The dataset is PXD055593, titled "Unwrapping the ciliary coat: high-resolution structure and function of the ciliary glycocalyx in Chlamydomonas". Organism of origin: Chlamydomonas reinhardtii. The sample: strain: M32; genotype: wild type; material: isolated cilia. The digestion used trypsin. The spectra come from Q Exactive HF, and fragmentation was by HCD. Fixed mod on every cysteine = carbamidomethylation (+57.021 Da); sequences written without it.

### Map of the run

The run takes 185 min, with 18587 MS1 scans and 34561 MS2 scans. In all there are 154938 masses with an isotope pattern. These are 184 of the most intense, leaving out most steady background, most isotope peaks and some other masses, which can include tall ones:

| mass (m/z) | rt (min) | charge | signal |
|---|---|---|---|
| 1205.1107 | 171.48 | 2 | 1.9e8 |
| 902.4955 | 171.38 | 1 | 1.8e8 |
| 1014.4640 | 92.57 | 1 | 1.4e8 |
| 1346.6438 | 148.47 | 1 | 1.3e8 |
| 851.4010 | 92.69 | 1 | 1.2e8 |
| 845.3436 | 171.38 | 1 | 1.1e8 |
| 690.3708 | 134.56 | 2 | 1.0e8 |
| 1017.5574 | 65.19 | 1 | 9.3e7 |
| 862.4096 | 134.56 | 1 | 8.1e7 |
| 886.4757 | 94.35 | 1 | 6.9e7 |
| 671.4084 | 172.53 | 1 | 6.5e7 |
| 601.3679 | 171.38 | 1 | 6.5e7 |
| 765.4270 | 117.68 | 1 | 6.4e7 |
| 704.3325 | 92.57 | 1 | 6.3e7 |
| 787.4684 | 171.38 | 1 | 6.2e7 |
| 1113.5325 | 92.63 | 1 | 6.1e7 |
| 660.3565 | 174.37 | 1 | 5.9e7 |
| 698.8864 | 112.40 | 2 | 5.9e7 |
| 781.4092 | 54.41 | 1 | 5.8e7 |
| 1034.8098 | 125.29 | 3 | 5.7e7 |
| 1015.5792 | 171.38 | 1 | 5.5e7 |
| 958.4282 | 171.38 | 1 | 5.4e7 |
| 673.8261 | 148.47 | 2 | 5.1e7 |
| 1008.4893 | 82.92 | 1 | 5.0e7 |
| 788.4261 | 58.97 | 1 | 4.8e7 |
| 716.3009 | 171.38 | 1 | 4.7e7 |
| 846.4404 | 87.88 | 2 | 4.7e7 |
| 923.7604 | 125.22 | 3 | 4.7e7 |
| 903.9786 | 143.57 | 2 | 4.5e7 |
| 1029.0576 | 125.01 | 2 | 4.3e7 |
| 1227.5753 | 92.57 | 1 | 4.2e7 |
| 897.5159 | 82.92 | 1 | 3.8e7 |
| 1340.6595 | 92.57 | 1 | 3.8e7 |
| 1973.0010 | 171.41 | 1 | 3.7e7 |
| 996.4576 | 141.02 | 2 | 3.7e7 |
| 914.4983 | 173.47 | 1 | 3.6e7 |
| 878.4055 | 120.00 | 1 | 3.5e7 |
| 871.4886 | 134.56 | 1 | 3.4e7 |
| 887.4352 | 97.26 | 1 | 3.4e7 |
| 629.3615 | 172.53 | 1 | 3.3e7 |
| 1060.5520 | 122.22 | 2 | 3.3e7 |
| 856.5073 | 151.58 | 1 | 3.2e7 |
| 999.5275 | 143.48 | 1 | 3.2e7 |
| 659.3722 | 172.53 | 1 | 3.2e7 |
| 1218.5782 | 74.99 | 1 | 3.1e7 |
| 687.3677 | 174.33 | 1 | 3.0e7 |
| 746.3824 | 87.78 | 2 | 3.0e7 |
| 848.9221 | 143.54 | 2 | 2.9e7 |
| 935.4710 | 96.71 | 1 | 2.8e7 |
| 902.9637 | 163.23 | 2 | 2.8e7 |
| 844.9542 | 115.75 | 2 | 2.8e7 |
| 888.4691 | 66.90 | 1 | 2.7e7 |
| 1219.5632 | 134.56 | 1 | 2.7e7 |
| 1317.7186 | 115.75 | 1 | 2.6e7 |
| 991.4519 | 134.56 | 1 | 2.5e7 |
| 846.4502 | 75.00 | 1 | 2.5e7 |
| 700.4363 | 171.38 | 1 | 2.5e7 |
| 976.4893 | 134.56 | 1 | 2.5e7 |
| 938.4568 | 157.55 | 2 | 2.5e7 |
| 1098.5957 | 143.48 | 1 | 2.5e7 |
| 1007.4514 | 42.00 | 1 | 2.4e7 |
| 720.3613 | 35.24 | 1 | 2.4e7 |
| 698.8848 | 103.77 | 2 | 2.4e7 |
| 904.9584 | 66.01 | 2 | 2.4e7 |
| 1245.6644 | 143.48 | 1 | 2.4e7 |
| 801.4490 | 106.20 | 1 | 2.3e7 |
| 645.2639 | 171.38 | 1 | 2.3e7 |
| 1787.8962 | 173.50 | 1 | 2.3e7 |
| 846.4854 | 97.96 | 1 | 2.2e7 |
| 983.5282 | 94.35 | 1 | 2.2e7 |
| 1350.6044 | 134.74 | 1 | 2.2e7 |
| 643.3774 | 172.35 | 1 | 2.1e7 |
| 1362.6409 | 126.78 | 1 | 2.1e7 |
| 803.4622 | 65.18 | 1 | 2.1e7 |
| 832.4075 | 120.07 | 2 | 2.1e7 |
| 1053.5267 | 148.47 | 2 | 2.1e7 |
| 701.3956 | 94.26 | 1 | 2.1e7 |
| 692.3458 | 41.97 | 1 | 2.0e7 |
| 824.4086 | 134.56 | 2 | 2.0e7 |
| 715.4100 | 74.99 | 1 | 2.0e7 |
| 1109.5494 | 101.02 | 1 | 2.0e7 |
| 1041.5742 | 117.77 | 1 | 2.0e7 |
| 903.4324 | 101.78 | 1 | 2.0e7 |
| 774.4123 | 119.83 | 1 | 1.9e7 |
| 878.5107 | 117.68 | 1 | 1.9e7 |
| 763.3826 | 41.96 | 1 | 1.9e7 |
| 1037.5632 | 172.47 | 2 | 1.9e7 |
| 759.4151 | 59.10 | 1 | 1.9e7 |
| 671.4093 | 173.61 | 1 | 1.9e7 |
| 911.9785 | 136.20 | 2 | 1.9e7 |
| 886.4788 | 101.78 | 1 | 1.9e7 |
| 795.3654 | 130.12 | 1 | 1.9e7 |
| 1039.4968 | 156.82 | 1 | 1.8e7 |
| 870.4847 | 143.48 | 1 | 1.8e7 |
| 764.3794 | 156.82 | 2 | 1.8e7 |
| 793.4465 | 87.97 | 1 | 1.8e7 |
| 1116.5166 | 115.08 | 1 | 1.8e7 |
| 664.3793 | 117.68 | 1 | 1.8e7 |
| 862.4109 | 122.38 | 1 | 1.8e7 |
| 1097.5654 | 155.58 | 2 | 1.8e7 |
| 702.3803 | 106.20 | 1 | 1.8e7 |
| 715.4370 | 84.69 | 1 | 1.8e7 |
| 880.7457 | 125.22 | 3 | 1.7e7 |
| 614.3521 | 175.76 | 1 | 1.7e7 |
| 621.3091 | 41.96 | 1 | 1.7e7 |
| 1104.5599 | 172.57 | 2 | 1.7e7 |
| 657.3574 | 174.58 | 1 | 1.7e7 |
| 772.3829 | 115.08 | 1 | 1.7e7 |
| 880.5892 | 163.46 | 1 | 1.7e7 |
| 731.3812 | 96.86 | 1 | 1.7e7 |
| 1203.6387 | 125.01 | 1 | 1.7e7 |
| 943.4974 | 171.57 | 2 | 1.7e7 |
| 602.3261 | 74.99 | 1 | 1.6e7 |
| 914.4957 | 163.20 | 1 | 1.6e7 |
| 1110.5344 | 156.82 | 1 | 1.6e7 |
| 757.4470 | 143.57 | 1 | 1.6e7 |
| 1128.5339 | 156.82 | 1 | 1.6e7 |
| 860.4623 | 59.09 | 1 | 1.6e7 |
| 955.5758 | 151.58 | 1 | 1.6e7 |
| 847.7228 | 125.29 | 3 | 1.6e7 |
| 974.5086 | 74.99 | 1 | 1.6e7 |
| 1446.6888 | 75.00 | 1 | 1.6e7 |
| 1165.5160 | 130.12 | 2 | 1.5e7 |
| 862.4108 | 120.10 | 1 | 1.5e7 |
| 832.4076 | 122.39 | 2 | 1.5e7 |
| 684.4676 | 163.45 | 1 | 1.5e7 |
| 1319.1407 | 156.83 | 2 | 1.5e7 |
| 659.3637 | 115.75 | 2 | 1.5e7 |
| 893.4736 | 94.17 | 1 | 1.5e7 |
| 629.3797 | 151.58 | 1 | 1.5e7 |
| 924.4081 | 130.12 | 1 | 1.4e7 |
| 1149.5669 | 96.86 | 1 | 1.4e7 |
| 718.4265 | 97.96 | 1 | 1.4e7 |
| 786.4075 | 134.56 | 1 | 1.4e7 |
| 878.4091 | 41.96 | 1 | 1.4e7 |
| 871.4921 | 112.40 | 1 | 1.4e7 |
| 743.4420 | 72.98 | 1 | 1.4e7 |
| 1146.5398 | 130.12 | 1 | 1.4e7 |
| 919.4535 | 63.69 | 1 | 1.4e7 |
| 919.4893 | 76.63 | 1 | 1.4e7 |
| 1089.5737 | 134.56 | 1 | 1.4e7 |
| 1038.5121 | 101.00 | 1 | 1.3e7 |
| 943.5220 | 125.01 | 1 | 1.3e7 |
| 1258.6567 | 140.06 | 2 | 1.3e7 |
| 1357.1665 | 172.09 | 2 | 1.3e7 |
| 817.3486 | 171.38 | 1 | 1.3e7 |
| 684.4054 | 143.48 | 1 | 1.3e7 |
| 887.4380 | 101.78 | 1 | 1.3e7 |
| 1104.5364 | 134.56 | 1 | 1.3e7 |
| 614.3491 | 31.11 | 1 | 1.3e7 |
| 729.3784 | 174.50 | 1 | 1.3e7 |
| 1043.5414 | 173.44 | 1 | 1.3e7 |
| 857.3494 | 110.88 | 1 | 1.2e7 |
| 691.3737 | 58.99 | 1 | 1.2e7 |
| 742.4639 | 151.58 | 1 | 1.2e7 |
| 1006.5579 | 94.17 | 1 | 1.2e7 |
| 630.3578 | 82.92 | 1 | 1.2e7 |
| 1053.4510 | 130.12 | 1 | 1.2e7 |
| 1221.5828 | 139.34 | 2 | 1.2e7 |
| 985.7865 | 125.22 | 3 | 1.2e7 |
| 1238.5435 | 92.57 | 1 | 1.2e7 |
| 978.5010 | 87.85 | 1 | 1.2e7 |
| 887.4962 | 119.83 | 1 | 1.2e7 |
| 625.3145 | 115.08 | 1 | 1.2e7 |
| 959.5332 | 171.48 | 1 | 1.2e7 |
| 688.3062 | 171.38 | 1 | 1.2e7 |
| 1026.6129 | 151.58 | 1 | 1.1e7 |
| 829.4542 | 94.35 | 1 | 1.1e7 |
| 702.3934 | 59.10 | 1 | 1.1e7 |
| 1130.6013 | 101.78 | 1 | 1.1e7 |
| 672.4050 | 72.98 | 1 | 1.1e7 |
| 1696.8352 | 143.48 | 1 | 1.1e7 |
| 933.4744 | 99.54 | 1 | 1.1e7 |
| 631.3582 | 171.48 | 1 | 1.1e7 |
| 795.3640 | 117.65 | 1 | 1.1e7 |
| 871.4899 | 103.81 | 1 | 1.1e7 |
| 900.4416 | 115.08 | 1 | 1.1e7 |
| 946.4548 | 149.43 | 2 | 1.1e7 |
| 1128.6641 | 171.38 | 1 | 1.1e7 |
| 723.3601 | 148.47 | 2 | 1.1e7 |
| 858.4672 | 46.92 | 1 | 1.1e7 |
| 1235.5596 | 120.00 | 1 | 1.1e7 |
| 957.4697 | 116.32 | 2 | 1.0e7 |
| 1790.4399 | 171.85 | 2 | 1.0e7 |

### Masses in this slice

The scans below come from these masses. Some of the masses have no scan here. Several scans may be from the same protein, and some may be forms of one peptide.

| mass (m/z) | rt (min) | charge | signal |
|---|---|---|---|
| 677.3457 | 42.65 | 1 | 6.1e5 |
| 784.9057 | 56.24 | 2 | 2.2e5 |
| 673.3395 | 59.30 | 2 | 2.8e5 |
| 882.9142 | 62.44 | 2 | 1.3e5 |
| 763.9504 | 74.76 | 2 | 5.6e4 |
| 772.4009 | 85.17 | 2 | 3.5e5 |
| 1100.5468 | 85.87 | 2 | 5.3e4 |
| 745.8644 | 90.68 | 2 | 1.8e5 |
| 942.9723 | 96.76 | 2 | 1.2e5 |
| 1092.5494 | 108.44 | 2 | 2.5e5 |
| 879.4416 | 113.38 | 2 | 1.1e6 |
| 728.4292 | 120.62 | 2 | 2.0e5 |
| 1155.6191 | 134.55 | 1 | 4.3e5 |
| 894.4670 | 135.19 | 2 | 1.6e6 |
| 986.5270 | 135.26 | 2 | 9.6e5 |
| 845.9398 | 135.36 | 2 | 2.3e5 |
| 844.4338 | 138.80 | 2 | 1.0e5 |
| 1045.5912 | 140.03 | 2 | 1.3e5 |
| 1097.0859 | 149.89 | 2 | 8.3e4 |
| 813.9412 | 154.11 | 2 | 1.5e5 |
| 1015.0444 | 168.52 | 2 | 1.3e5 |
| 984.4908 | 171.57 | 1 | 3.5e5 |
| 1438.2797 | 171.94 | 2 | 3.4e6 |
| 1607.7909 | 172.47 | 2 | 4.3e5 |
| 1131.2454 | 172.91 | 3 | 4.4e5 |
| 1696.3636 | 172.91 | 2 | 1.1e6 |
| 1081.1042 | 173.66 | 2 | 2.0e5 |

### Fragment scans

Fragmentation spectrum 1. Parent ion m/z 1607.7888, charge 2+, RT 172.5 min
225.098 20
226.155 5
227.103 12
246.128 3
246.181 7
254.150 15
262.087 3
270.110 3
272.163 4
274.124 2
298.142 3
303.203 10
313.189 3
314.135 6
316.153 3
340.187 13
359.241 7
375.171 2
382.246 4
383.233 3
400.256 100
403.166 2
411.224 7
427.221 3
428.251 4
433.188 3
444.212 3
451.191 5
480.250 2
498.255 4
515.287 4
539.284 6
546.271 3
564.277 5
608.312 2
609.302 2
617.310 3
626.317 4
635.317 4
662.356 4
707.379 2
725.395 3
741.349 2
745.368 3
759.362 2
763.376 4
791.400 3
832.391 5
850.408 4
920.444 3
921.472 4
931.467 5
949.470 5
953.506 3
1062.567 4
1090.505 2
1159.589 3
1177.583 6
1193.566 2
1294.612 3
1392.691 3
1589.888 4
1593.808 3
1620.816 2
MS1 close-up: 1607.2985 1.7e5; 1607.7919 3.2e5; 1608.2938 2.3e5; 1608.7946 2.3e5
Interpretation: HSPELAQSVIDSGALDSLVTCLEEFDPGVK at M+1 99%
Source protein: Sperm-associated antigen 6 (CHLRE_09g394251v5, A0A2K3DEG1)
Assigned peaks: y2 246.181 | y3 303.203 | y4 400.256 | y5 515.287 | y6 662.356 | y7 791.400 | y8 920.444 | y10 1193.566 | y11 1294.612 | y14 1593.808 | b2 225.098 | b4 451.191 | b5 564.277 | b6 635.317 | b7 763.376 | b8 850.408 | b9 949.470 | b10 1062.567 | b11 1177.583 | b14 1392.691 | b16 1620.816 | y4-18 382.246 | y4-17 383.233 | y5-17 498.255 | b4-18 433.188 | b5-18 546.271 | b6-18 617.310 | b7-18 745.368 | b8-18 832.391 | b9-18 931.467 | b11-18 1159.589 | internal PE 227.103 | internal CL-28 246.128 | internal PGV 254.150 | internal TC 262.087 | internal DPG 270.110 | internal CL 274.124 | internal IDS-18 298.142 | internal LAQ 313.189 | internal SPE 314.135 | internal IDS 316.153 | internal PEL 340.187 | internal TCL 375.171 | internal CLE 403.166 | internal PELA 411.224 | internal SPEL 427.221 | internal QSVI 428.251 | internal PELAQ 539.284 | internal PELAQS 626.317

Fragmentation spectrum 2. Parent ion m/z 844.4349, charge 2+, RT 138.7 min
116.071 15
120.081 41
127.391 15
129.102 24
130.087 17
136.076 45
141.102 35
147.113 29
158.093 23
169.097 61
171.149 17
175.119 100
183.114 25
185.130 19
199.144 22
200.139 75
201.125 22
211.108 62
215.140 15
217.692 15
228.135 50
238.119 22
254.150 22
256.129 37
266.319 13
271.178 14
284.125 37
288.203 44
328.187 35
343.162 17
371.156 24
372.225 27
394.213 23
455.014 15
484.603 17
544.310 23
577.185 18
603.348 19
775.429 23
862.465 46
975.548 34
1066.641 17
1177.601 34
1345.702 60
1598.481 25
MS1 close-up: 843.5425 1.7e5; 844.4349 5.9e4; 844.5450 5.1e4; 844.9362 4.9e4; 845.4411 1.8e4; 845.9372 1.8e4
Interpretation: NLDPASDLSATVSELR 99%
Source protein: FAM194 C-terminal domain-containing protein (CHLRE_07g322550v5, A0A2K3DJ50)
Assigned peaks: y1 175.119 | y2 288.203 | y5 603.348 | y7 775.429 | y8 862.465 | y9 975.548 | y11 1177.601 | y13 1345.702 | b2 228.135 | b3 343.162 | y1-17 158.093 | y2-17 271.178 | b2-17 211.108 | a2 200.139 | internal PA-28 141.102 | internal PA 169.097 | internal LS-18 183.114 | internal LS 201.125 | internal PAS-18 238.119 | internal PAS 256.129 | internal DPA 284.125 | internal DPAS 371.156

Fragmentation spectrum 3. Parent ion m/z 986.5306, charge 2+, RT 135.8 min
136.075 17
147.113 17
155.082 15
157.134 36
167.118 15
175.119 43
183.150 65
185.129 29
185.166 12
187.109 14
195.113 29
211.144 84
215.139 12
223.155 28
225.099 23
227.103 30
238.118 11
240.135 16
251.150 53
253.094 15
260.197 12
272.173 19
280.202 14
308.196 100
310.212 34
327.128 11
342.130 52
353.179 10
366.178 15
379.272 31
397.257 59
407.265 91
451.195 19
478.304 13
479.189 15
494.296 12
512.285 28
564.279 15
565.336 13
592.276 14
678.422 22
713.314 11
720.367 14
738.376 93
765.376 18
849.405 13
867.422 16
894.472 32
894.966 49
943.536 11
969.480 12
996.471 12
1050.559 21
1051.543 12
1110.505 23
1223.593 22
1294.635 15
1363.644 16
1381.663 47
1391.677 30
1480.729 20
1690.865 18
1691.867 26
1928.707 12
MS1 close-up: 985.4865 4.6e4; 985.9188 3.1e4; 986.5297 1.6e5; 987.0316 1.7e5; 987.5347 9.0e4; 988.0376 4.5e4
Interpretation: ALPPLVSALNEEPEDHLK 99%
Source protein: Sperm-associated antigen 6 (CHLRE_09g394251v5, A0A2K3DEG1)
Assigned peaks: y1 147.113 | y2 260.197 | y3 397.257 | y4 512.285 | y6 738.376 | y7 867.422 | y8 996.471 | y9 1110.505 | y10 1223.593 | y11 1294.635 | y12 1381.663 | y13 1480.729 | y15 1690.865 | y16^2 894.472 | b2 185.129 | b7 678.422 | y6-18 720.367 | y7-18 849.405 | y12-18 1363.644 | b2-18 167.118 | a2 157.134 | internal LPP 308.196 | internal PLV 310.212 | internal PED 342.130 | internal DHL 366.178 | internal PPLV 407.265 | internal PEDH 479.189 | internal PPLVS 494.296 | internal PPLVSA 565.336 | internal PEDHL 592.276 | y16^2 M+1 894.966 | y15 M+1 1691.867

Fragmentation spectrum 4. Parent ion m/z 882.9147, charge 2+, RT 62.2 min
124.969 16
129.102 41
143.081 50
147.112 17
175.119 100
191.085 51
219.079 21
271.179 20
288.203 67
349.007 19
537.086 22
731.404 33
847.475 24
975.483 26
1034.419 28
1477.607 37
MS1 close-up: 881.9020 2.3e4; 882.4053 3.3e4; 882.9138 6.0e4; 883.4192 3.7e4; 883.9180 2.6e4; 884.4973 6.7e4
Interpretation: SMSQAEREDSINEIR 90%
Source protein: non-specific serine/threonine protein kinase (CHLRE_12g560350v5, A0A2K3D5H6)
Assigned peaks: y1 175.119 | y2 288.203 | y6 731.404 | b2 219.079 | b9 1034.419 | y2-17 271.179 | a2 191.085

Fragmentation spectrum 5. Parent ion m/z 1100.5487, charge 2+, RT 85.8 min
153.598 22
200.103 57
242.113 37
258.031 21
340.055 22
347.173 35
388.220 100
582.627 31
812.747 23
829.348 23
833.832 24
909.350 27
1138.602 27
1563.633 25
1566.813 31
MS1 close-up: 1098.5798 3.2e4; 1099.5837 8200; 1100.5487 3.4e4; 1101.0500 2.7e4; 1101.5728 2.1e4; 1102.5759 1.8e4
Interpretation: AQFVHSGGLAAVQQM[Oxidation]AEAPGSK 60%
Source protein: Sperm-associated antigen 6 (CHLRE_09g394251v5, A0A2K3DEG1), if the peptide is right
Assigned peaks: y4 388.220 | b2 200.103 | b3 347.173 | b12 1138.602 | internal PGS 242.113

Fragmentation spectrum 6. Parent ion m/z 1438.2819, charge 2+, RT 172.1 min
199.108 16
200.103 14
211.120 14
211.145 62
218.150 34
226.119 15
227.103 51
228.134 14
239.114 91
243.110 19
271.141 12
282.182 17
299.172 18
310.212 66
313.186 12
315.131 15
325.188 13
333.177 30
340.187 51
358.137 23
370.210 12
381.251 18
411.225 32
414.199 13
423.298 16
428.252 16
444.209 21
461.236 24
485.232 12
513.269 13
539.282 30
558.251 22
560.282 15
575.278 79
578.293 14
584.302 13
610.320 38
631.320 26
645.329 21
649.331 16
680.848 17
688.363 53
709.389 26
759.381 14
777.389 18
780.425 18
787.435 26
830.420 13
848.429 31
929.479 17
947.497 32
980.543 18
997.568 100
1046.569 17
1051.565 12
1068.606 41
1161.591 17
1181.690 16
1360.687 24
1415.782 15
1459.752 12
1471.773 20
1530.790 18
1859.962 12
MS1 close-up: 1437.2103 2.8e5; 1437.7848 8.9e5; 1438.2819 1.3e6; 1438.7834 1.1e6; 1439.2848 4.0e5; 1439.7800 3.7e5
Interpretation: HTPELAQAVVDAGAVAYLAPLVINQDAK at M+1 99%
Source protein: Sperm-associated antigen 6 (CHLRE_09g394251v5, A0A2K3DEG1)
Assigned peaks: y2 218.150 | y3 333.177 | y4 461.236 | y5 575.278 | y6 688.363 | y7 787.435 | y9 997.568 | y10 1068.606 | y11 1181.690 | y13 1415.782 | b2 239.114 | b5 578.293 | b6 649.331 | b7 777.389 | b8 848.429 | b9 947.497 | b10 1046.569 | b11 1161.591 | b14 1360.687 | b14^2 680.848 | b15 1459.752 | b16 1530.790 | y4-17 444.209 | y5-17 558.251 | y9-17 980.543 | b5-18 560.282 | b6-18 631.320 | b7-18 759.381 | b8-18 830.420 | b9-18 929.479 | b19-18 1859.962 | a2 211.120 | internal TP 199.108 | internal AQ 200.103 | internal PL 211.145 | internal PE 227.103 | internal IN 228.134 | internal NQ 243.110 | internal AQA 271.141 | internal LAP 282.182 | internal QAV 299.172 | internal PLV 310.212 | internal LAQ 313.186 | internal QDA 315.131 | internal PEL 340.187 | internal NQD 358.137 | internal AQAV 370.210 | internal APLV 381.251 | internal PELA 411.225 | internal PLVI 423.298 | internal PELAQ 539.282 | internal PELAQA 610.320

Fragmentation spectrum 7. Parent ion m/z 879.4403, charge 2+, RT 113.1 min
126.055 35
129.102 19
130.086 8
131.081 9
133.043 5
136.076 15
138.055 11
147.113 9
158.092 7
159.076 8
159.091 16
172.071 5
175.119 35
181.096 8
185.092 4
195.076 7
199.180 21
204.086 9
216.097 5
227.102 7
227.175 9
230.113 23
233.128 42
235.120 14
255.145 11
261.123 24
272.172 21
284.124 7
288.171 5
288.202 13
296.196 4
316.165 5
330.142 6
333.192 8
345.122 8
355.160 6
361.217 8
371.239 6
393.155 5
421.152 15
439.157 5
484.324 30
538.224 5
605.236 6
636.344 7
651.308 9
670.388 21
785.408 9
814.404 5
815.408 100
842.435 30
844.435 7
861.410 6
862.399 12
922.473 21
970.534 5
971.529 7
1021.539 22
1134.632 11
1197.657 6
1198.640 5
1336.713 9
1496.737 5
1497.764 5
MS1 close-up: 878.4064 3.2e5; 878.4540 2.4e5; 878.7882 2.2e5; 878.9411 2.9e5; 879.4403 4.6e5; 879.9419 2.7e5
Interpretation: TQIGTPHYMGPEIWK 60%
Source protein: non-specific serine/threonine protein kinase (CHLRE_12g560350v5, A0A2K3D5H6), if the peptide is right
Assigned peaks: y1 147.113 | y2 333.192 | b2 230.113 | y1-18 129.102 | y1-17 130.086 | y2-17 316.165 | y7-18 842.435 | imm Y 136.076 | imm W 159.091

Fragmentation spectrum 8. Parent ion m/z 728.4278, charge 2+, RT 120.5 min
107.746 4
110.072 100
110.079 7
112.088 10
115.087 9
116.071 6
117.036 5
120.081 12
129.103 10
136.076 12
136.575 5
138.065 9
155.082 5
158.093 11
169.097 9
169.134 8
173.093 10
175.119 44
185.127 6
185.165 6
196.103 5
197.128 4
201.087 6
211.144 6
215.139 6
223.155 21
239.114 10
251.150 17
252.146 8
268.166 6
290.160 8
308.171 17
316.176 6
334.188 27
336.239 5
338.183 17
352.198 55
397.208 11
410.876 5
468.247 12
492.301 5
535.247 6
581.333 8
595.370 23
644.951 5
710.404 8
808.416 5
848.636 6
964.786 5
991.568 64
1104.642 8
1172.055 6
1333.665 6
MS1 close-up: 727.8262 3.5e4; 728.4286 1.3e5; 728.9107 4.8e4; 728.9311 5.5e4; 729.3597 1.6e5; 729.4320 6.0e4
Interpretation: LTHLPALDALVHR 99%
Source protein: Sperm-associated antigen 6 (CHLRE_09g394251v5, A0A2K3DEG1)
Assigned peaks: y1 175.119 | y5 595.370 | y9 991.568 | y10 1104.642 | b2 215.139 | b3 352.198 | y1-17 158.093 | b2-18 197.128 | b3-18 334.188 | internal PA 169.097 | internal AL 185.127 | internal LP 211.144 | internal HL-28 223.155 | internal TH 239.114 | internal HL 251.150 | internal PALD 397.208 | internal PALDA 468.247 | internal PALDAL 581.333 | imm H 110.072 | imm R-17 112.088

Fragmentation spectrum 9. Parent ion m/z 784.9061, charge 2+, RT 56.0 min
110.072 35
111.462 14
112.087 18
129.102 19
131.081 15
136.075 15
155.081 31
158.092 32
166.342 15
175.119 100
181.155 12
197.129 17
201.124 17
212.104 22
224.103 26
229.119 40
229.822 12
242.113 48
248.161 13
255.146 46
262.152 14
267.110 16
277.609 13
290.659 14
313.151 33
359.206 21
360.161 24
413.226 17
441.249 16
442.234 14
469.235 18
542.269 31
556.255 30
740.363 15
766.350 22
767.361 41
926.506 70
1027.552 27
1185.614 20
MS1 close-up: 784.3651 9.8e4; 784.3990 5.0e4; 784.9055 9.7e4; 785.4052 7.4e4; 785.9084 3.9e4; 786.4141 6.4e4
Interpretation: PGSAAGTTPASAAAPVSR 99%
Source protein: EF-hand domain-containing protein (CHLRE_02g141700v5, A0A2K3E450)
Assigned peaks: y1 175.119 | y2 262.152 | y10 926.506 | y11 1027.552 | y13 1185.614 | b2 155.081 | b3 242.113 | b4 313.151 | b9 740.363 | y1-17 158.092 | y4-17 441.249 | b3-18 224.103 | internal PV 197.129 | imm R-17 112.087

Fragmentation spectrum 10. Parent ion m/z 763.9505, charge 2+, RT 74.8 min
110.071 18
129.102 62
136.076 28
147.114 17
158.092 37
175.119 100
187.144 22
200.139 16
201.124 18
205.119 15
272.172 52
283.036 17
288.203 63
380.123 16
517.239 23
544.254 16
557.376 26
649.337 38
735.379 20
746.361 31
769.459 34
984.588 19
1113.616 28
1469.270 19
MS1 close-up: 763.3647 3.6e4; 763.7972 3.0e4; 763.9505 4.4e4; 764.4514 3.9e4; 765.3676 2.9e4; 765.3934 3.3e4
Interpretation: KATIESKPDILGVR 90%
Source protein: Uncharacterized protein (CHLRE_16g650450v5, A0A2K3CSS5)
Assigned peaks: y1 175.119 | y5 557.376 | y7 769.459 | y9 984.588 | y10 1113.616 | b2 200.139 | y1-17 158.092

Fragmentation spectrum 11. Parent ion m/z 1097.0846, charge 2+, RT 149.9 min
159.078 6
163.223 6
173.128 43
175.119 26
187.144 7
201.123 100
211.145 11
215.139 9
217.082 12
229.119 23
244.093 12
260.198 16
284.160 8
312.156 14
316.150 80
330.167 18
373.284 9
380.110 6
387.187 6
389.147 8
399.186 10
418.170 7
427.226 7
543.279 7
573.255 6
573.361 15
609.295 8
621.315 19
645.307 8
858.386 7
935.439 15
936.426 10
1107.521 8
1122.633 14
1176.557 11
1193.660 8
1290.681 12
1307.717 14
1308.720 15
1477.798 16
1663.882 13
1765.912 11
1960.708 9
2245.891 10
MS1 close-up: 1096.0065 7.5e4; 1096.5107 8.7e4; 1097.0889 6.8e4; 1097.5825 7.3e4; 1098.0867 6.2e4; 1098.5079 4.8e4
Interpretation: SLDLTDAGINAGNAGHLAELLK 99%
Source protein: Uncharacterized protein (CHLRE_01g022750v5, A0A2K3E663)
Assigned peaks: y2 260.198 | y3 373.284 | y5 573.361 | y11 1122.633 | y12 1193.660 | y13 1307.717 | y15 1477.798 | y17 1663.882 | b2 201.123 | b3 316.150 | b6 645.307 | y13-17 1290.681 | a2 173.128 | internal LT-28 187.144 | internal LT 215.139 | internal TD 217.082 | internal LD 229.119 | internal DAG 244.093 | internal DLT-18 312.156 | internal DLT 330.167 | y13 M+1 1308.720

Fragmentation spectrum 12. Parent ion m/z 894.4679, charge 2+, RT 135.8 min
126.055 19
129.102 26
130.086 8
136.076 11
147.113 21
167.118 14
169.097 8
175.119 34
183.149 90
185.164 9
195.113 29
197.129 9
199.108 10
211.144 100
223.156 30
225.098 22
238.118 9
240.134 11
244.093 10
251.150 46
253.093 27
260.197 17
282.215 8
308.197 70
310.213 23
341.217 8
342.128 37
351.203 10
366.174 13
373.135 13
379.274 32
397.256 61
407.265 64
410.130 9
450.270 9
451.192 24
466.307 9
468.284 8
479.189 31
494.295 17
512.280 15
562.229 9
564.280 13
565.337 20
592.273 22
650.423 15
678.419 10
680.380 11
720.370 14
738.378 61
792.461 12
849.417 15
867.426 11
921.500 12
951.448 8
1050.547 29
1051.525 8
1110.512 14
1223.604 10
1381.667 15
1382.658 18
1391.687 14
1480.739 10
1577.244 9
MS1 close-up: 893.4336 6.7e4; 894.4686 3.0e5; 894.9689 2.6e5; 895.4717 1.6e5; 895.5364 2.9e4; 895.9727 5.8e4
Compared with scan 3, this peptide measures about 184.13 Da lighter. Shared peaks include scan 3's y3, y4, y6, y7, y9, y10, y12 and y13. Moved by the same mass: scan 3's b7 to 494.295 (b5 here).
Interpretation: PPLVSALNEEPEDHLK 99%
Source protein: Sperm-associated antigen 6 (CHLRE_09g394251v5, A0A2K3DEG1)
Assigned peaks: y1 147.113 | y2 260.197 | y3 397.256 | y4 512.280 | y6 738.378 | y7 867.426 | y9 1110.512 | y10 1223.604 | y12 1381.667 | y13 1480.739 | b2 195.113 | b3 308.197 | b4 407.265 | b5 494.295 | b6 565.337 | b7 678.419 | b8 792.461 | b9 921.500 | b10 1050.547 | b13 1391.687 | y1-18 129.102 | y1-17 130.086 | y6-18 720.370 | y7-18 849.417 | a2 167.118 | a7 650.423 | internal PL-28 183.149 | internal PL 211.144 | internal HL-28 223.156 | internal DH-28 225.098 | internal NE 244.093 | internal HL 251.150 | internal DH 253.093 | internal PLV 310.213 | internal PED 342.128 | internal NEE 373.135 | internal PLVSA 468.284 | internal PEDH 479.189 | internal PEDHL 592.273

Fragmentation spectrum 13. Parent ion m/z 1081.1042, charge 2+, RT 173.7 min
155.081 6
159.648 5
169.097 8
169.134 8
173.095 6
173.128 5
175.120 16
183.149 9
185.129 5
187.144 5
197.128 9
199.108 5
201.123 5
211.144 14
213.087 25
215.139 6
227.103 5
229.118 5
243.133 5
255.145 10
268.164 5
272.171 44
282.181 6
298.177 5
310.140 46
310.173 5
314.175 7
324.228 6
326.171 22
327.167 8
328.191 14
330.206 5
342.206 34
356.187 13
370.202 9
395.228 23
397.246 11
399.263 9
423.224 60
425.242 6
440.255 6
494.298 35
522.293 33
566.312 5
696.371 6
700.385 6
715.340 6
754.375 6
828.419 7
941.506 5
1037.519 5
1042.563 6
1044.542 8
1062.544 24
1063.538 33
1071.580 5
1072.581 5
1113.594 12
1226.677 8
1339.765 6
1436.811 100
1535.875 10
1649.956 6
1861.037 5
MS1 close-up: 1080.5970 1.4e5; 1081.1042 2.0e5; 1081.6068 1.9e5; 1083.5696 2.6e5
Interpretation: MAPPDLVPLLATLLGQEEPR at M+1 99%
Source protein: Uncharacterized protein (CHLRE_01g022750v5, A0A2K3E663)
Assigned peaks: y1 175.120 | y2 272.171 | y6 715.340 | y7 828.419 | y8 941.506 | y9 1042.563 | y10 1113.594 | y11 1226.677 | y12 1339.765 | y13 1436.811 | y14 1535.875 | y17 1861.037 | y2-17 255.145 | precursor-18^2 1071.580 | internal PPD 310.140 | internal PLL 324.228 | internal PDL 326.171 | internal LLAT 399.263 | internal PPDL 423.224 | internal PDLV 425.242 | internal PPDLV 522.293

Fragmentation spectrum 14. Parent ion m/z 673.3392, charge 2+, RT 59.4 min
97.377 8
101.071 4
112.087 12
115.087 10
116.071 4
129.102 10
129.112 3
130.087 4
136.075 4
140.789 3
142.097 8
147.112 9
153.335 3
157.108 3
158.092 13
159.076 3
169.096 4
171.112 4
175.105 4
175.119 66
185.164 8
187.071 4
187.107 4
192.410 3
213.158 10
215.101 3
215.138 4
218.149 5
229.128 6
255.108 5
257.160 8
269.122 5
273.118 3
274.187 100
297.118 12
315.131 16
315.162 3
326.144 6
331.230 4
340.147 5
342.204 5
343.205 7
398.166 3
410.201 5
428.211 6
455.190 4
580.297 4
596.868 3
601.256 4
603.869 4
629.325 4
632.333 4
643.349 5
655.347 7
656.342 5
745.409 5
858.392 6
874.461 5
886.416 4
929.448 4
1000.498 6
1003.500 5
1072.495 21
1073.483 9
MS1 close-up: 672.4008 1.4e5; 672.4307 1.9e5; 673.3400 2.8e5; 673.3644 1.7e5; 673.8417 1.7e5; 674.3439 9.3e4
Interpretation: no reliable match

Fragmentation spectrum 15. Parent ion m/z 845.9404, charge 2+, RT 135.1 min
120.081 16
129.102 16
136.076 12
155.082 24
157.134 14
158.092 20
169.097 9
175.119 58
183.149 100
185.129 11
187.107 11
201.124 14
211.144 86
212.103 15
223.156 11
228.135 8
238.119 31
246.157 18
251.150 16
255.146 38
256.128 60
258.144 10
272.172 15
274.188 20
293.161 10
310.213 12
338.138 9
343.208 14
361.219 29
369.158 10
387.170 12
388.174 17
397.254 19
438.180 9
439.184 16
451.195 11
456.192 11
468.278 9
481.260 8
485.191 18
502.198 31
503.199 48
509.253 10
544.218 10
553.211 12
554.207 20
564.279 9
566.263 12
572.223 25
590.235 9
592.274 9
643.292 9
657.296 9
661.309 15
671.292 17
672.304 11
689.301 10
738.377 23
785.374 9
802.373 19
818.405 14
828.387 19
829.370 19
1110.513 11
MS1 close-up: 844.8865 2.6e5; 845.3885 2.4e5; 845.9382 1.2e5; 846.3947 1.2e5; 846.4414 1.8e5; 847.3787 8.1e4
Compared with scan 12, the neutral mass is about 97.06 Da lighter. Shared peaks include scan 12's y3, y6 and y9. Moved by the same mass: that scan's b3 to 211.144 (b2 here), b4 to 310.213 (b3 here), b6 to 468.278 (b5 here).
Interpretation: PLVSALNEEPEDHLK 70%
Source protein: Sperm-associated antigen 6 (CHLRE_09g394251v5, A0A2K3DEG1), if the peptide is right
Assigned peaks: y3 397.254 | y6 738.377 | y9 1110.513 | b2 211.144 | b3 310.213 | b5 468.278 | y1-18 129.102 | a2 183.149 | internal VSA 258.144 | internal EEPE 485.191 | internal PEDHL 592.274

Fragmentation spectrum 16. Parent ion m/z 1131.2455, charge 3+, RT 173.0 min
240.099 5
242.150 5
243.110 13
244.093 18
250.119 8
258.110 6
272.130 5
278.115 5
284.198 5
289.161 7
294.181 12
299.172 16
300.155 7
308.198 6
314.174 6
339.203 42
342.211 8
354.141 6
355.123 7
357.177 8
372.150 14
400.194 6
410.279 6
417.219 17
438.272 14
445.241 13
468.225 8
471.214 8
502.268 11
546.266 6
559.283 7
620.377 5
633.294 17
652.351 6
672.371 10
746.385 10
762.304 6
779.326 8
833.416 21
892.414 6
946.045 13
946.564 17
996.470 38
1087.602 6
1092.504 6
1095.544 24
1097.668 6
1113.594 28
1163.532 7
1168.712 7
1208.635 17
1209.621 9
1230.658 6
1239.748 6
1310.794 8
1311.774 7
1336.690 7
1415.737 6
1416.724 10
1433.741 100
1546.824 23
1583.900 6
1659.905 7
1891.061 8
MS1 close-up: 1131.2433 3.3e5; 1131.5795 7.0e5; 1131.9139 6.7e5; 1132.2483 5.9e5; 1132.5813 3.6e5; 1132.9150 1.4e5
Interpretation: LANYSDDLAEAVVQNEILPQLVYSLSEQNR 99%
Source protein: Sperm-associated antigen 6 (CHLRE_09g394251v5, A0A2K3DEG1)
Assigned peaks: y2 289.161 | y3 417.219 | y4 546.266 | y5 633.294 | y6 746.385 | y7 833.416 | y8 996.470 | y9 1095.544 | y10 1208.635 | y11 1336.690 | y12 1433.741 | y13 1546.824 | y14 1659.905 | b3 299.172 | b7 779.326 | b8 892.414 | b10 1092.504 | b11 1163.532 | y2-17 272.130 | y3-17 400.194 | y12-18 1415.737 | y12-17 1416.724 | b7-17 762.304 | internal QL 242.150 | internal QN 243.110 | internal NE 244.093 | internal NY-28 250.119 | internal NY 278.115 | internal DLA 300.155 | internal LAE 314.174 | internal LPQ 339.203 | internal QNE-18 354.141 | internal NEI 357.177 | internal QNE 372.150 | internal PQLV 438.272
Looks chimeric with: EQIPPLCLAAATGSLPVLAALR (2+), giving b2 258.110 | y11 1097.668 | y12 1168.712 | y13 1239.748 | y16 1583.900

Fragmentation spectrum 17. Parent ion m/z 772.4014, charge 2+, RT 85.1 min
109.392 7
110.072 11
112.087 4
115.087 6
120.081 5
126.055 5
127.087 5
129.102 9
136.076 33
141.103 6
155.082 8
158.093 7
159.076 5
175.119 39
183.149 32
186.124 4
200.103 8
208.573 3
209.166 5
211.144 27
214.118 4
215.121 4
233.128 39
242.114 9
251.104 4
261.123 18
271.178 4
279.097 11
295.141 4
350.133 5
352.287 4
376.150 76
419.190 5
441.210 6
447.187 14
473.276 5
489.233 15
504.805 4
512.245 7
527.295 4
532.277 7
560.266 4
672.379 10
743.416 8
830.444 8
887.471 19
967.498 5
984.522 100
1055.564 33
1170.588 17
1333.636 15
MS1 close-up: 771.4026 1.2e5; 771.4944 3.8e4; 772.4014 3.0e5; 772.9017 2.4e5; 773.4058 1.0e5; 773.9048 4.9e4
Interpretation: LPYDAPGSAGAAQGLR 99%
Source protein: Uncharacterized protein (CHLRE_01g022750v5, A0A2K3E663)
Assigned peaks: y1 175.119 | y4 473.276 | y7 672.379 | y8 743.416 | y9 830.444 | y10 887.471 | y11 984.522 | y12 1055.564 | y13 1170.588 | y14 1333.636 | b2 211.144 | b4 489.233 | b5 560.266 | y1-17 158.093 | y2-17 271.178 | y5-17 527.295 | y11-17 967.498 | a2 183.149 | a5 532.277 | internal PG-28 127.087 | internal PG 155.082 | internal SA 159.076 | internal AQ 200.103 | internal PY-28 233.128 | internal PGS 242.114 | internal YD-28 251.104 | internal PY 261.123 | internal YD 279.097 | internal YDA 350.133 | internal PYD 376.150 | internal PGSAGA 441.210 | internal PYDA 447.187 | imm R-17 112.087 | imm Y 136.076

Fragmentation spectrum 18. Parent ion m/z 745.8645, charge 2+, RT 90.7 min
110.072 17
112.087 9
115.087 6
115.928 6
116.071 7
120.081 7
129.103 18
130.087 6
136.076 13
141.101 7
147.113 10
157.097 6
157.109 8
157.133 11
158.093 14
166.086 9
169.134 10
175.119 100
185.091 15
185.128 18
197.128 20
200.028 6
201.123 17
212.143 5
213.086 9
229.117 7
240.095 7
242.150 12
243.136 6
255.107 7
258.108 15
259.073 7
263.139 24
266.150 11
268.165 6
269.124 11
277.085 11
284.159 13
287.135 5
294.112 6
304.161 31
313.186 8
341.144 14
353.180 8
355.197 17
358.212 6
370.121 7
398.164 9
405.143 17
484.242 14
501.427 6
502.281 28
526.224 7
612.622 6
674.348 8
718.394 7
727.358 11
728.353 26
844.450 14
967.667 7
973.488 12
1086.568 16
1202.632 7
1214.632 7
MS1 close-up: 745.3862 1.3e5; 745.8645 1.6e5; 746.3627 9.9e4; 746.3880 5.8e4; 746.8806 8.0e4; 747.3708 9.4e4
Interpretation: M[Oxidation]EQLEVALQEER 99%
Source protein: Uncharacterized protein (CHLRE_15g637050v5, A8JEB9)
Assigned peaks: y1 175.119 | y2 304.161 | y5 674.348 | y7 844.450 | y8 973.488 | y9 1086.568 | y10 1214.632 | b2 277.085 | b3 405.143 | y1-18 157.109 | y1-17 158.093 | y2-17 287.135 | y6-17 728.353 | b2-64 213.086 | b2-18 259.073 | b3-64 341.144 | internal ALQ 313.186 | imm R-17 112.087

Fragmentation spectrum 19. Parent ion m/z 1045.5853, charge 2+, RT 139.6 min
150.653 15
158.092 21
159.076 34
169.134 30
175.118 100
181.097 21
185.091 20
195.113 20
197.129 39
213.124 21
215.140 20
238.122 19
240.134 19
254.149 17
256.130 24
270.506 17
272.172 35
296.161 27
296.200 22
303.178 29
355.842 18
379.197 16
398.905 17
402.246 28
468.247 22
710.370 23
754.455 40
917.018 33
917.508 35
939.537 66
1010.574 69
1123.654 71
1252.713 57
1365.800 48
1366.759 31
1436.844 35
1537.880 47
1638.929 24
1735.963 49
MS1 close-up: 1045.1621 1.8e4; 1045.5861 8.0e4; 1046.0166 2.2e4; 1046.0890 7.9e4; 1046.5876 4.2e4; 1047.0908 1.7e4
Interpretation: SAVPPTTALELAGQGPVVVGAR 99%
Source protein: Uncharacterized protein (CHLRE_01g022750v5, A0A2K3E663)
Assigned peaks: y1 175.118 | y3 303.178 | y4 402.246 | y8 754.455 | y10 939.537 | y11 1010.574 | y12 1123.654 | y13 1252.713 | y14 1365.800 | y15 1436.844 | y16 1537.880 | y17 1638.929 | y18 1735.963 | y19^2 917.018 | b2 159.076 | y1-17 158.092 | b3-18 240.134 | internal VP-28 169.134 | internal PP 195.113 | internal VP 197.129 | internal GPV 254.149 | internal PPT 296.161 | internal PPTTA 468.247

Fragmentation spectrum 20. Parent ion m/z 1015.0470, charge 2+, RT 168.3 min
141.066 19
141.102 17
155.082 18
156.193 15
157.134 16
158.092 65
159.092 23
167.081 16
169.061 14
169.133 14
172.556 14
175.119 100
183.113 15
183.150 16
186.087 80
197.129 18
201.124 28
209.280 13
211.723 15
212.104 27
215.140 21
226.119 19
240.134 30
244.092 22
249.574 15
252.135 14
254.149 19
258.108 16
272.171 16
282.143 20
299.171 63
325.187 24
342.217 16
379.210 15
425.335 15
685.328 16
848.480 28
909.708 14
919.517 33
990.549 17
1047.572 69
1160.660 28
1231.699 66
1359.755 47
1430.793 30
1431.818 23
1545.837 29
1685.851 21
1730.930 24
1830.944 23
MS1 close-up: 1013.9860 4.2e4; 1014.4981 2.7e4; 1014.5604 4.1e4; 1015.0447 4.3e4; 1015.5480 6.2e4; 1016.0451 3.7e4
Interpretation: NALGQDAGAALGAALSLSSSVR 99%
Source protein: Uncharacterized protein (CHLRE_01g022750v5, A0A2K3E663)
Assigned peaks: y1 175.119 | y8 848.480 | y9 919.517 | y10 990.549 | y11 1047.572 | y12 1160.660 | y13 1231.699 | y15 1359.755 | y16 1430.793 | b2 186.087 | b3 299.171 | b2-17 169.061 | b3-17 282.143 | a2 158.092 | internal LS-18 183.113 | internal LS 201.124 | internal QD 244.092

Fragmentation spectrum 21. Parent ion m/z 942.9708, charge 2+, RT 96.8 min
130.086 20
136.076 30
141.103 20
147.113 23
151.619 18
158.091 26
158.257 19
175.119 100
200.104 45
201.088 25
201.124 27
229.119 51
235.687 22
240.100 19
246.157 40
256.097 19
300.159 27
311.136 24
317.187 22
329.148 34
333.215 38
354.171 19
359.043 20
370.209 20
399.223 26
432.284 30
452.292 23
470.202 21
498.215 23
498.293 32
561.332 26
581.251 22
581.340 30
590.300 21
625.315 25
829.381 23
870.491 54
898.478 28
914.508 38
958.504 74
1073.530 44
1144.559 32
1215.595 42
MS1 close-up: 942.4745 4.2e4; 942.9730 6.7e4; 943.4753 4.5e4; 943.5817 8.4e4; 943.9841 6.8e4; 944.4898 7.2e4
Interpretation: VEAQLEAAN[Deamidated]GALAEEAAAR 99%
Source protein: FAM194 C-terminal domain-containing protein (CHLRE_07g322550v5, A0A2K3DJ50)
Assigned peaks: y1 175.119 | y2 246.157 | y3 317.187 | y10 958.504 | y11 1073.530 | y12 1144.559 | y13 1215.595 | b2 229.119 | b3 300.159 | y1-17 158.091 | a2 201.124 | internal EAQ-18 311.136 | internal EAQ 329.148

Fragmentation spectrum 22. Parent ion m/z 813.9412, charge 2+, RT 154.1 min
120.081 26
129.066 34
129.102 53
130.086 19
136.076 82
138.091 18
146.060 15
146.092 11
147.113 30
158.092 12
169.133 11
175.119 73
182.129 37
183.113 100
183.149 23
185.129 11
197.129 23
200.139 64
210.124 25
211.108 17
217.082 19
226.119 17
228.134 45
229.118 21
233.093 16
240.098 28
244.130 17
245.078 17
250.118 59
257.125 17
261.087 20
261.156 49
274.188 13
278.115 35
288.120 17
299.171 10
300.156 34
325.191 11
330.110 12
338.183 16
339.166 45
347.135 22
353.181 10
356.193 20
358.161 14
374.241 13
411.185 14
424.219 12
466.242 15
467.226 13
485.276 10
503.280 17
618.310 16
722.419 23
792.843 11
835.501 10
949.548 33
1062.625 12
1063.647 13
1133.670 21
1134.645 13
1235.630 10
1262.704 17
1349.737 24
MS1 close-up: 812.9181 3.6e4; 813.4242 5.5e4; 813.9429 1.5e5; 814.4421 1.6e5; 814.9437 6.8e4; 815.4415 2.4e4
Interpretation: NYSEALNLYTAIVR 90%
Source protein: Uncharacterized protein (CHLRE_07g335750v5, A8JCJ2)
Assigned peaks: y1 175.119 | y2 274.188 | y6 722.419 | y7 835.501 | y8 949.548 | y9 1062.625 | y10 1133.670 | y11 1262.704 | y12 1349.737 | b2 278.115 | y1-17 158.092 | b2-17 261.087 | b3-18 347.135 | a2 250.118 | internal SEA 288.120 | internal ALN 299.171 | imm Y 136.076
Looks chimeric with: QVQQLADLIDEINK (2+), giving y1 147.113 | b2 228.134 | y2 261.156 | b3 356.193 | y3 374.241 | y4 503.280 | y5 618.310

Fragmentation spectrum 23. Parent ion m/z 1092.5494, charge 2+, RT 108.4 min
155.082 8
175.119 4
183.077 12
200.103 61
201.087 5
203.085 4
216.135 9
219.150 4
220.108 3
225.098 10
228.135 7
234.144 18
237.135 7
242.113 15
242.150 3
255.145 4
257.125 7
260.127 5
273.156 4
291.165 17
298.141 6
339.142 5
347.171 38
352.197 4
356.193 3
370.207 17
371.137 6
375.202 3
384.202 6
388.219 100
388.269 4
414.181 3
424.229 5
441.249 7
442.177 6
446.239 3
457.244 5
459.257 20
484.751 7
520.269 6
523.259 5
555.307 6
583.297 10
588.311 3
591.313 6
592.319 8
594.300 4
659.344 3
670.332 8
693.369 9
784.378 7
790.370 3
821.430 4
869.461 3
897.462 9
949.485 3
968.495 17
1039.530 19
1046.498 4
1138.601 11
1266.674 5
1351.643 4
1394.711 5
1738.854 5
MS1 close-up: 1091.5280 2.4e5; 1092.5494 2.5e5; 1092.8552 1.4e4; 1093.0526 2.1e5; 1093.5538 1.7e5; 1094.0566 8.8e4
Interpretation: AQFVHSGGLAAVQQMAEAPGSK 99%
Source protein: Sperm-associated antigen 6 (CHLRE_09g394251v5, A0A2K3DEG1)
Assigned peaks: y2 234.144 | y3 291.165 | y4 388.219 | y5 459.257 | y7 659.344 | y8 790.370 | y10 1046.498 | y18 1738.854 | b2 200.103 | b3 347.171 | b4 446.239 | b5 583.297 | b6 670.332 | b8 784.378 | b9 897.462 | b10 968.495 | b11 1039.530 | b11^2 520.269 | b12 1138.601 | b13 1266.674 | b14 1394.711 | y2-18 216.135 | y3-18 273.156 | y4-18 370.207 | y5-18 441.249 | b2-17 183.077 | a5 555.307 | a9 869.461 | internal PG 155.082 | internal AE 201.087 | internal MA 203.085 | internal HS 225.098 | internal VQ 228.135 | internal VH 237.135 | internal PGS 242.113 | internal GLA 242.150 | internal QQ 257.125 | internal EAP 298.141 | internal HSGG 339.142 | internal VQQ 356.193 | internal QFV 375.202 | internal FVH 384.202

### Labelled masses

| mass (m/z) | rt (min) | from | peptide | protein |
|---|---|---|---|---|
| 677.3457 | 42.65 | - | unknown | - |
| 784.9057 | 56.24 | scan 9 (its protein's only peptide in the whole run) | PGSAAGTTPASAAAPVSR | EF-hand domain-containing protein (A0A2K3E450) (rests on one peptide) |
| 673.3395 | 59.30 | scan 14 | unknown | - |
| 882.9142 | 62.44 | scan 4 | SMSQAEREDSINEIR | non-specific serine/threonine protein kinase (A0A2K3D5H6) |
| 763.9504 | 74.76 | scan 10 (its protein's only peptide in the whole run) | KATIESKPDILGVR | Uncharacterized protein (A0A2K3CSS5) (rests on one peptide) |
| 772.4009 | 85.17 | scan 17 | LPYDAPGSAGAAQGLR | Uncharacterized protein (A0A2K3E663) |
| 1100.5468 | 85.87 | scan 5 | AQFVHSGGLAAVQQM[Oxidation]AEAPGSK (uncertain) | Sperm-associated antigen 6 (A0A2K3DEG1), if the peptide is right |
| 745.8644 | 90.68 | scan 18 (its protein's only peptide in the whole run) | M[Oxidation]EQLEVALQEER | Uncharacterized protein (A8JEB9) (rests on one peptide) |
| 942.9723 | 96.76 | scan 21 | VEAQLEAAN[Deamidated]GALAEEAAAR | FAM194 C-terminal domain-containing protein (A0A2K3DJ50) |
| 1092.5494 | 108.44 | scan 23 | AQFVHSGGLAAVQQMAEAPGSK | Sperm-associated antigen 6 (A0A2K3DEG1) |
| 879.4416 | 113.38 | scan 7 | TQIGTPHYMGPEIWK (uncertain) | non-specific serine/threonine protein kinase (A0A2K3D5H6), if the peptide is right |
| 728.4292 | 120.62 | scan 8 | LTHLPALDALVHR | Sperm-associated antigen 6 (A0A2K3DEG1) |
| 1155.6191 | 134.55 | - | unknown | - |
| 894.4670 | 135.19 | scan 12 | PPLVSALNEEPEDHLK | Sperm-associated antigen 6 (A0A2K3DEG1) |
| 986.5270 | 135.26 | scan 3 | ALPPLVSALNEEPEDHLK | Sperm-associated antigen 6 (A0A2K3DEG1) |
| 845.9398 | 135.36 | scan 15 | PLVSALNEEPEDHLK (uncertain) | Sperm-associated antigen 6 (A0A2K3DEG1), if the peptide is right |
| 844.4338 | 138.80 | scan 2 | NLDPASDLSATVSELR | FAM194 C-terminal domain-containing protein (A0A2K3DJ50) |
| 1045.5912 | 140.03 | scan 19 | SAVPPTTALELAGQGPVVVGAR | Uncharacterized protein (A0A2K3E663) |
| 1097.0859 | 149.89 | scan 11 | SLDLTDAGINAGNAGHLAELLK | Uncharacterized protein (A0A2K3E663) |
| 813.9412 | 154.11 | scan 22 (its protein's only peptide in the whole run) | NYSEALNLYTAIVR | Uncharacterized protein (A8JCJ2) (rests on one peptide) |
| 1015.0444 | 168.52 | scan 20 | NALGQDAGAALGAALSLSSSVR | Uncharacterized protein (A0A2K3E663) |
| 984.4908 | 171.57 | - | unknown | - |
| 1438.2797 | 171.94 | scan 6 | HTPELAQAVVDAGAVAYLAPLVINQDAK at M+1 | Sperm-associated antigen 6 (A0A2K3DEG1) |
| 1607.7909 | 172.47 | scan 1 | HSPELAQSVIDSGALDSLVTCLEEFDPGVK at M+1 | Sperm-associated antigen 6 (A0A2K3DEG1) |
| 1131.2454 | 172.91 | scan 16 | LANYSDDLAEAVVQNEILPQLVYSLSEQNR | Sperm-associated antigen 6 (A0A2K3DEG1) |
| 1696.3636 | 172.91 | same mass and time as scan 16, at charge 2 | LANYSDDLAEAVVQNEILPQLVYSLSEQNR | Sperm-associated antigen 6 (A0A2K3DEG1) |
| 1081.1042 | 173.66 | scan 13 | MAPPDLVPLLATLLGQEEPR at M+1 | Uncharacterized protein (A0A2K3E663) |

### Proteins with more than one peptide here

- Scans 1, 3, 6, 8, 12, 16 and 23: 7 peptides of Sperm-associated antigen 6 (CHLRE_09g394251v5, A0A2K3DEG1). These scans cover residues 68-97, 113-142, 197-224, 336-353, 411-423 and 449-470 of its 512 residues. Scans 5 and 15 may belong here too.
- Scans 2 and 21: 2 peptides of FAM194 C-terminal domain-containing protein (CHLRE_07g322550v5, A0A2K3DJ50). These scans cover residues 189-204 and 333-351 of its 449 residues.
- Scans 11, 13, 17, 19 and 20: 5 peptides of Uncharacterized protein (CHLRE_01g022750v5, A0A2K3E663). These scans cover residues 604-623, 636-657, 807-822, 1417-1438 and 1587-1608 of its 2577 residues.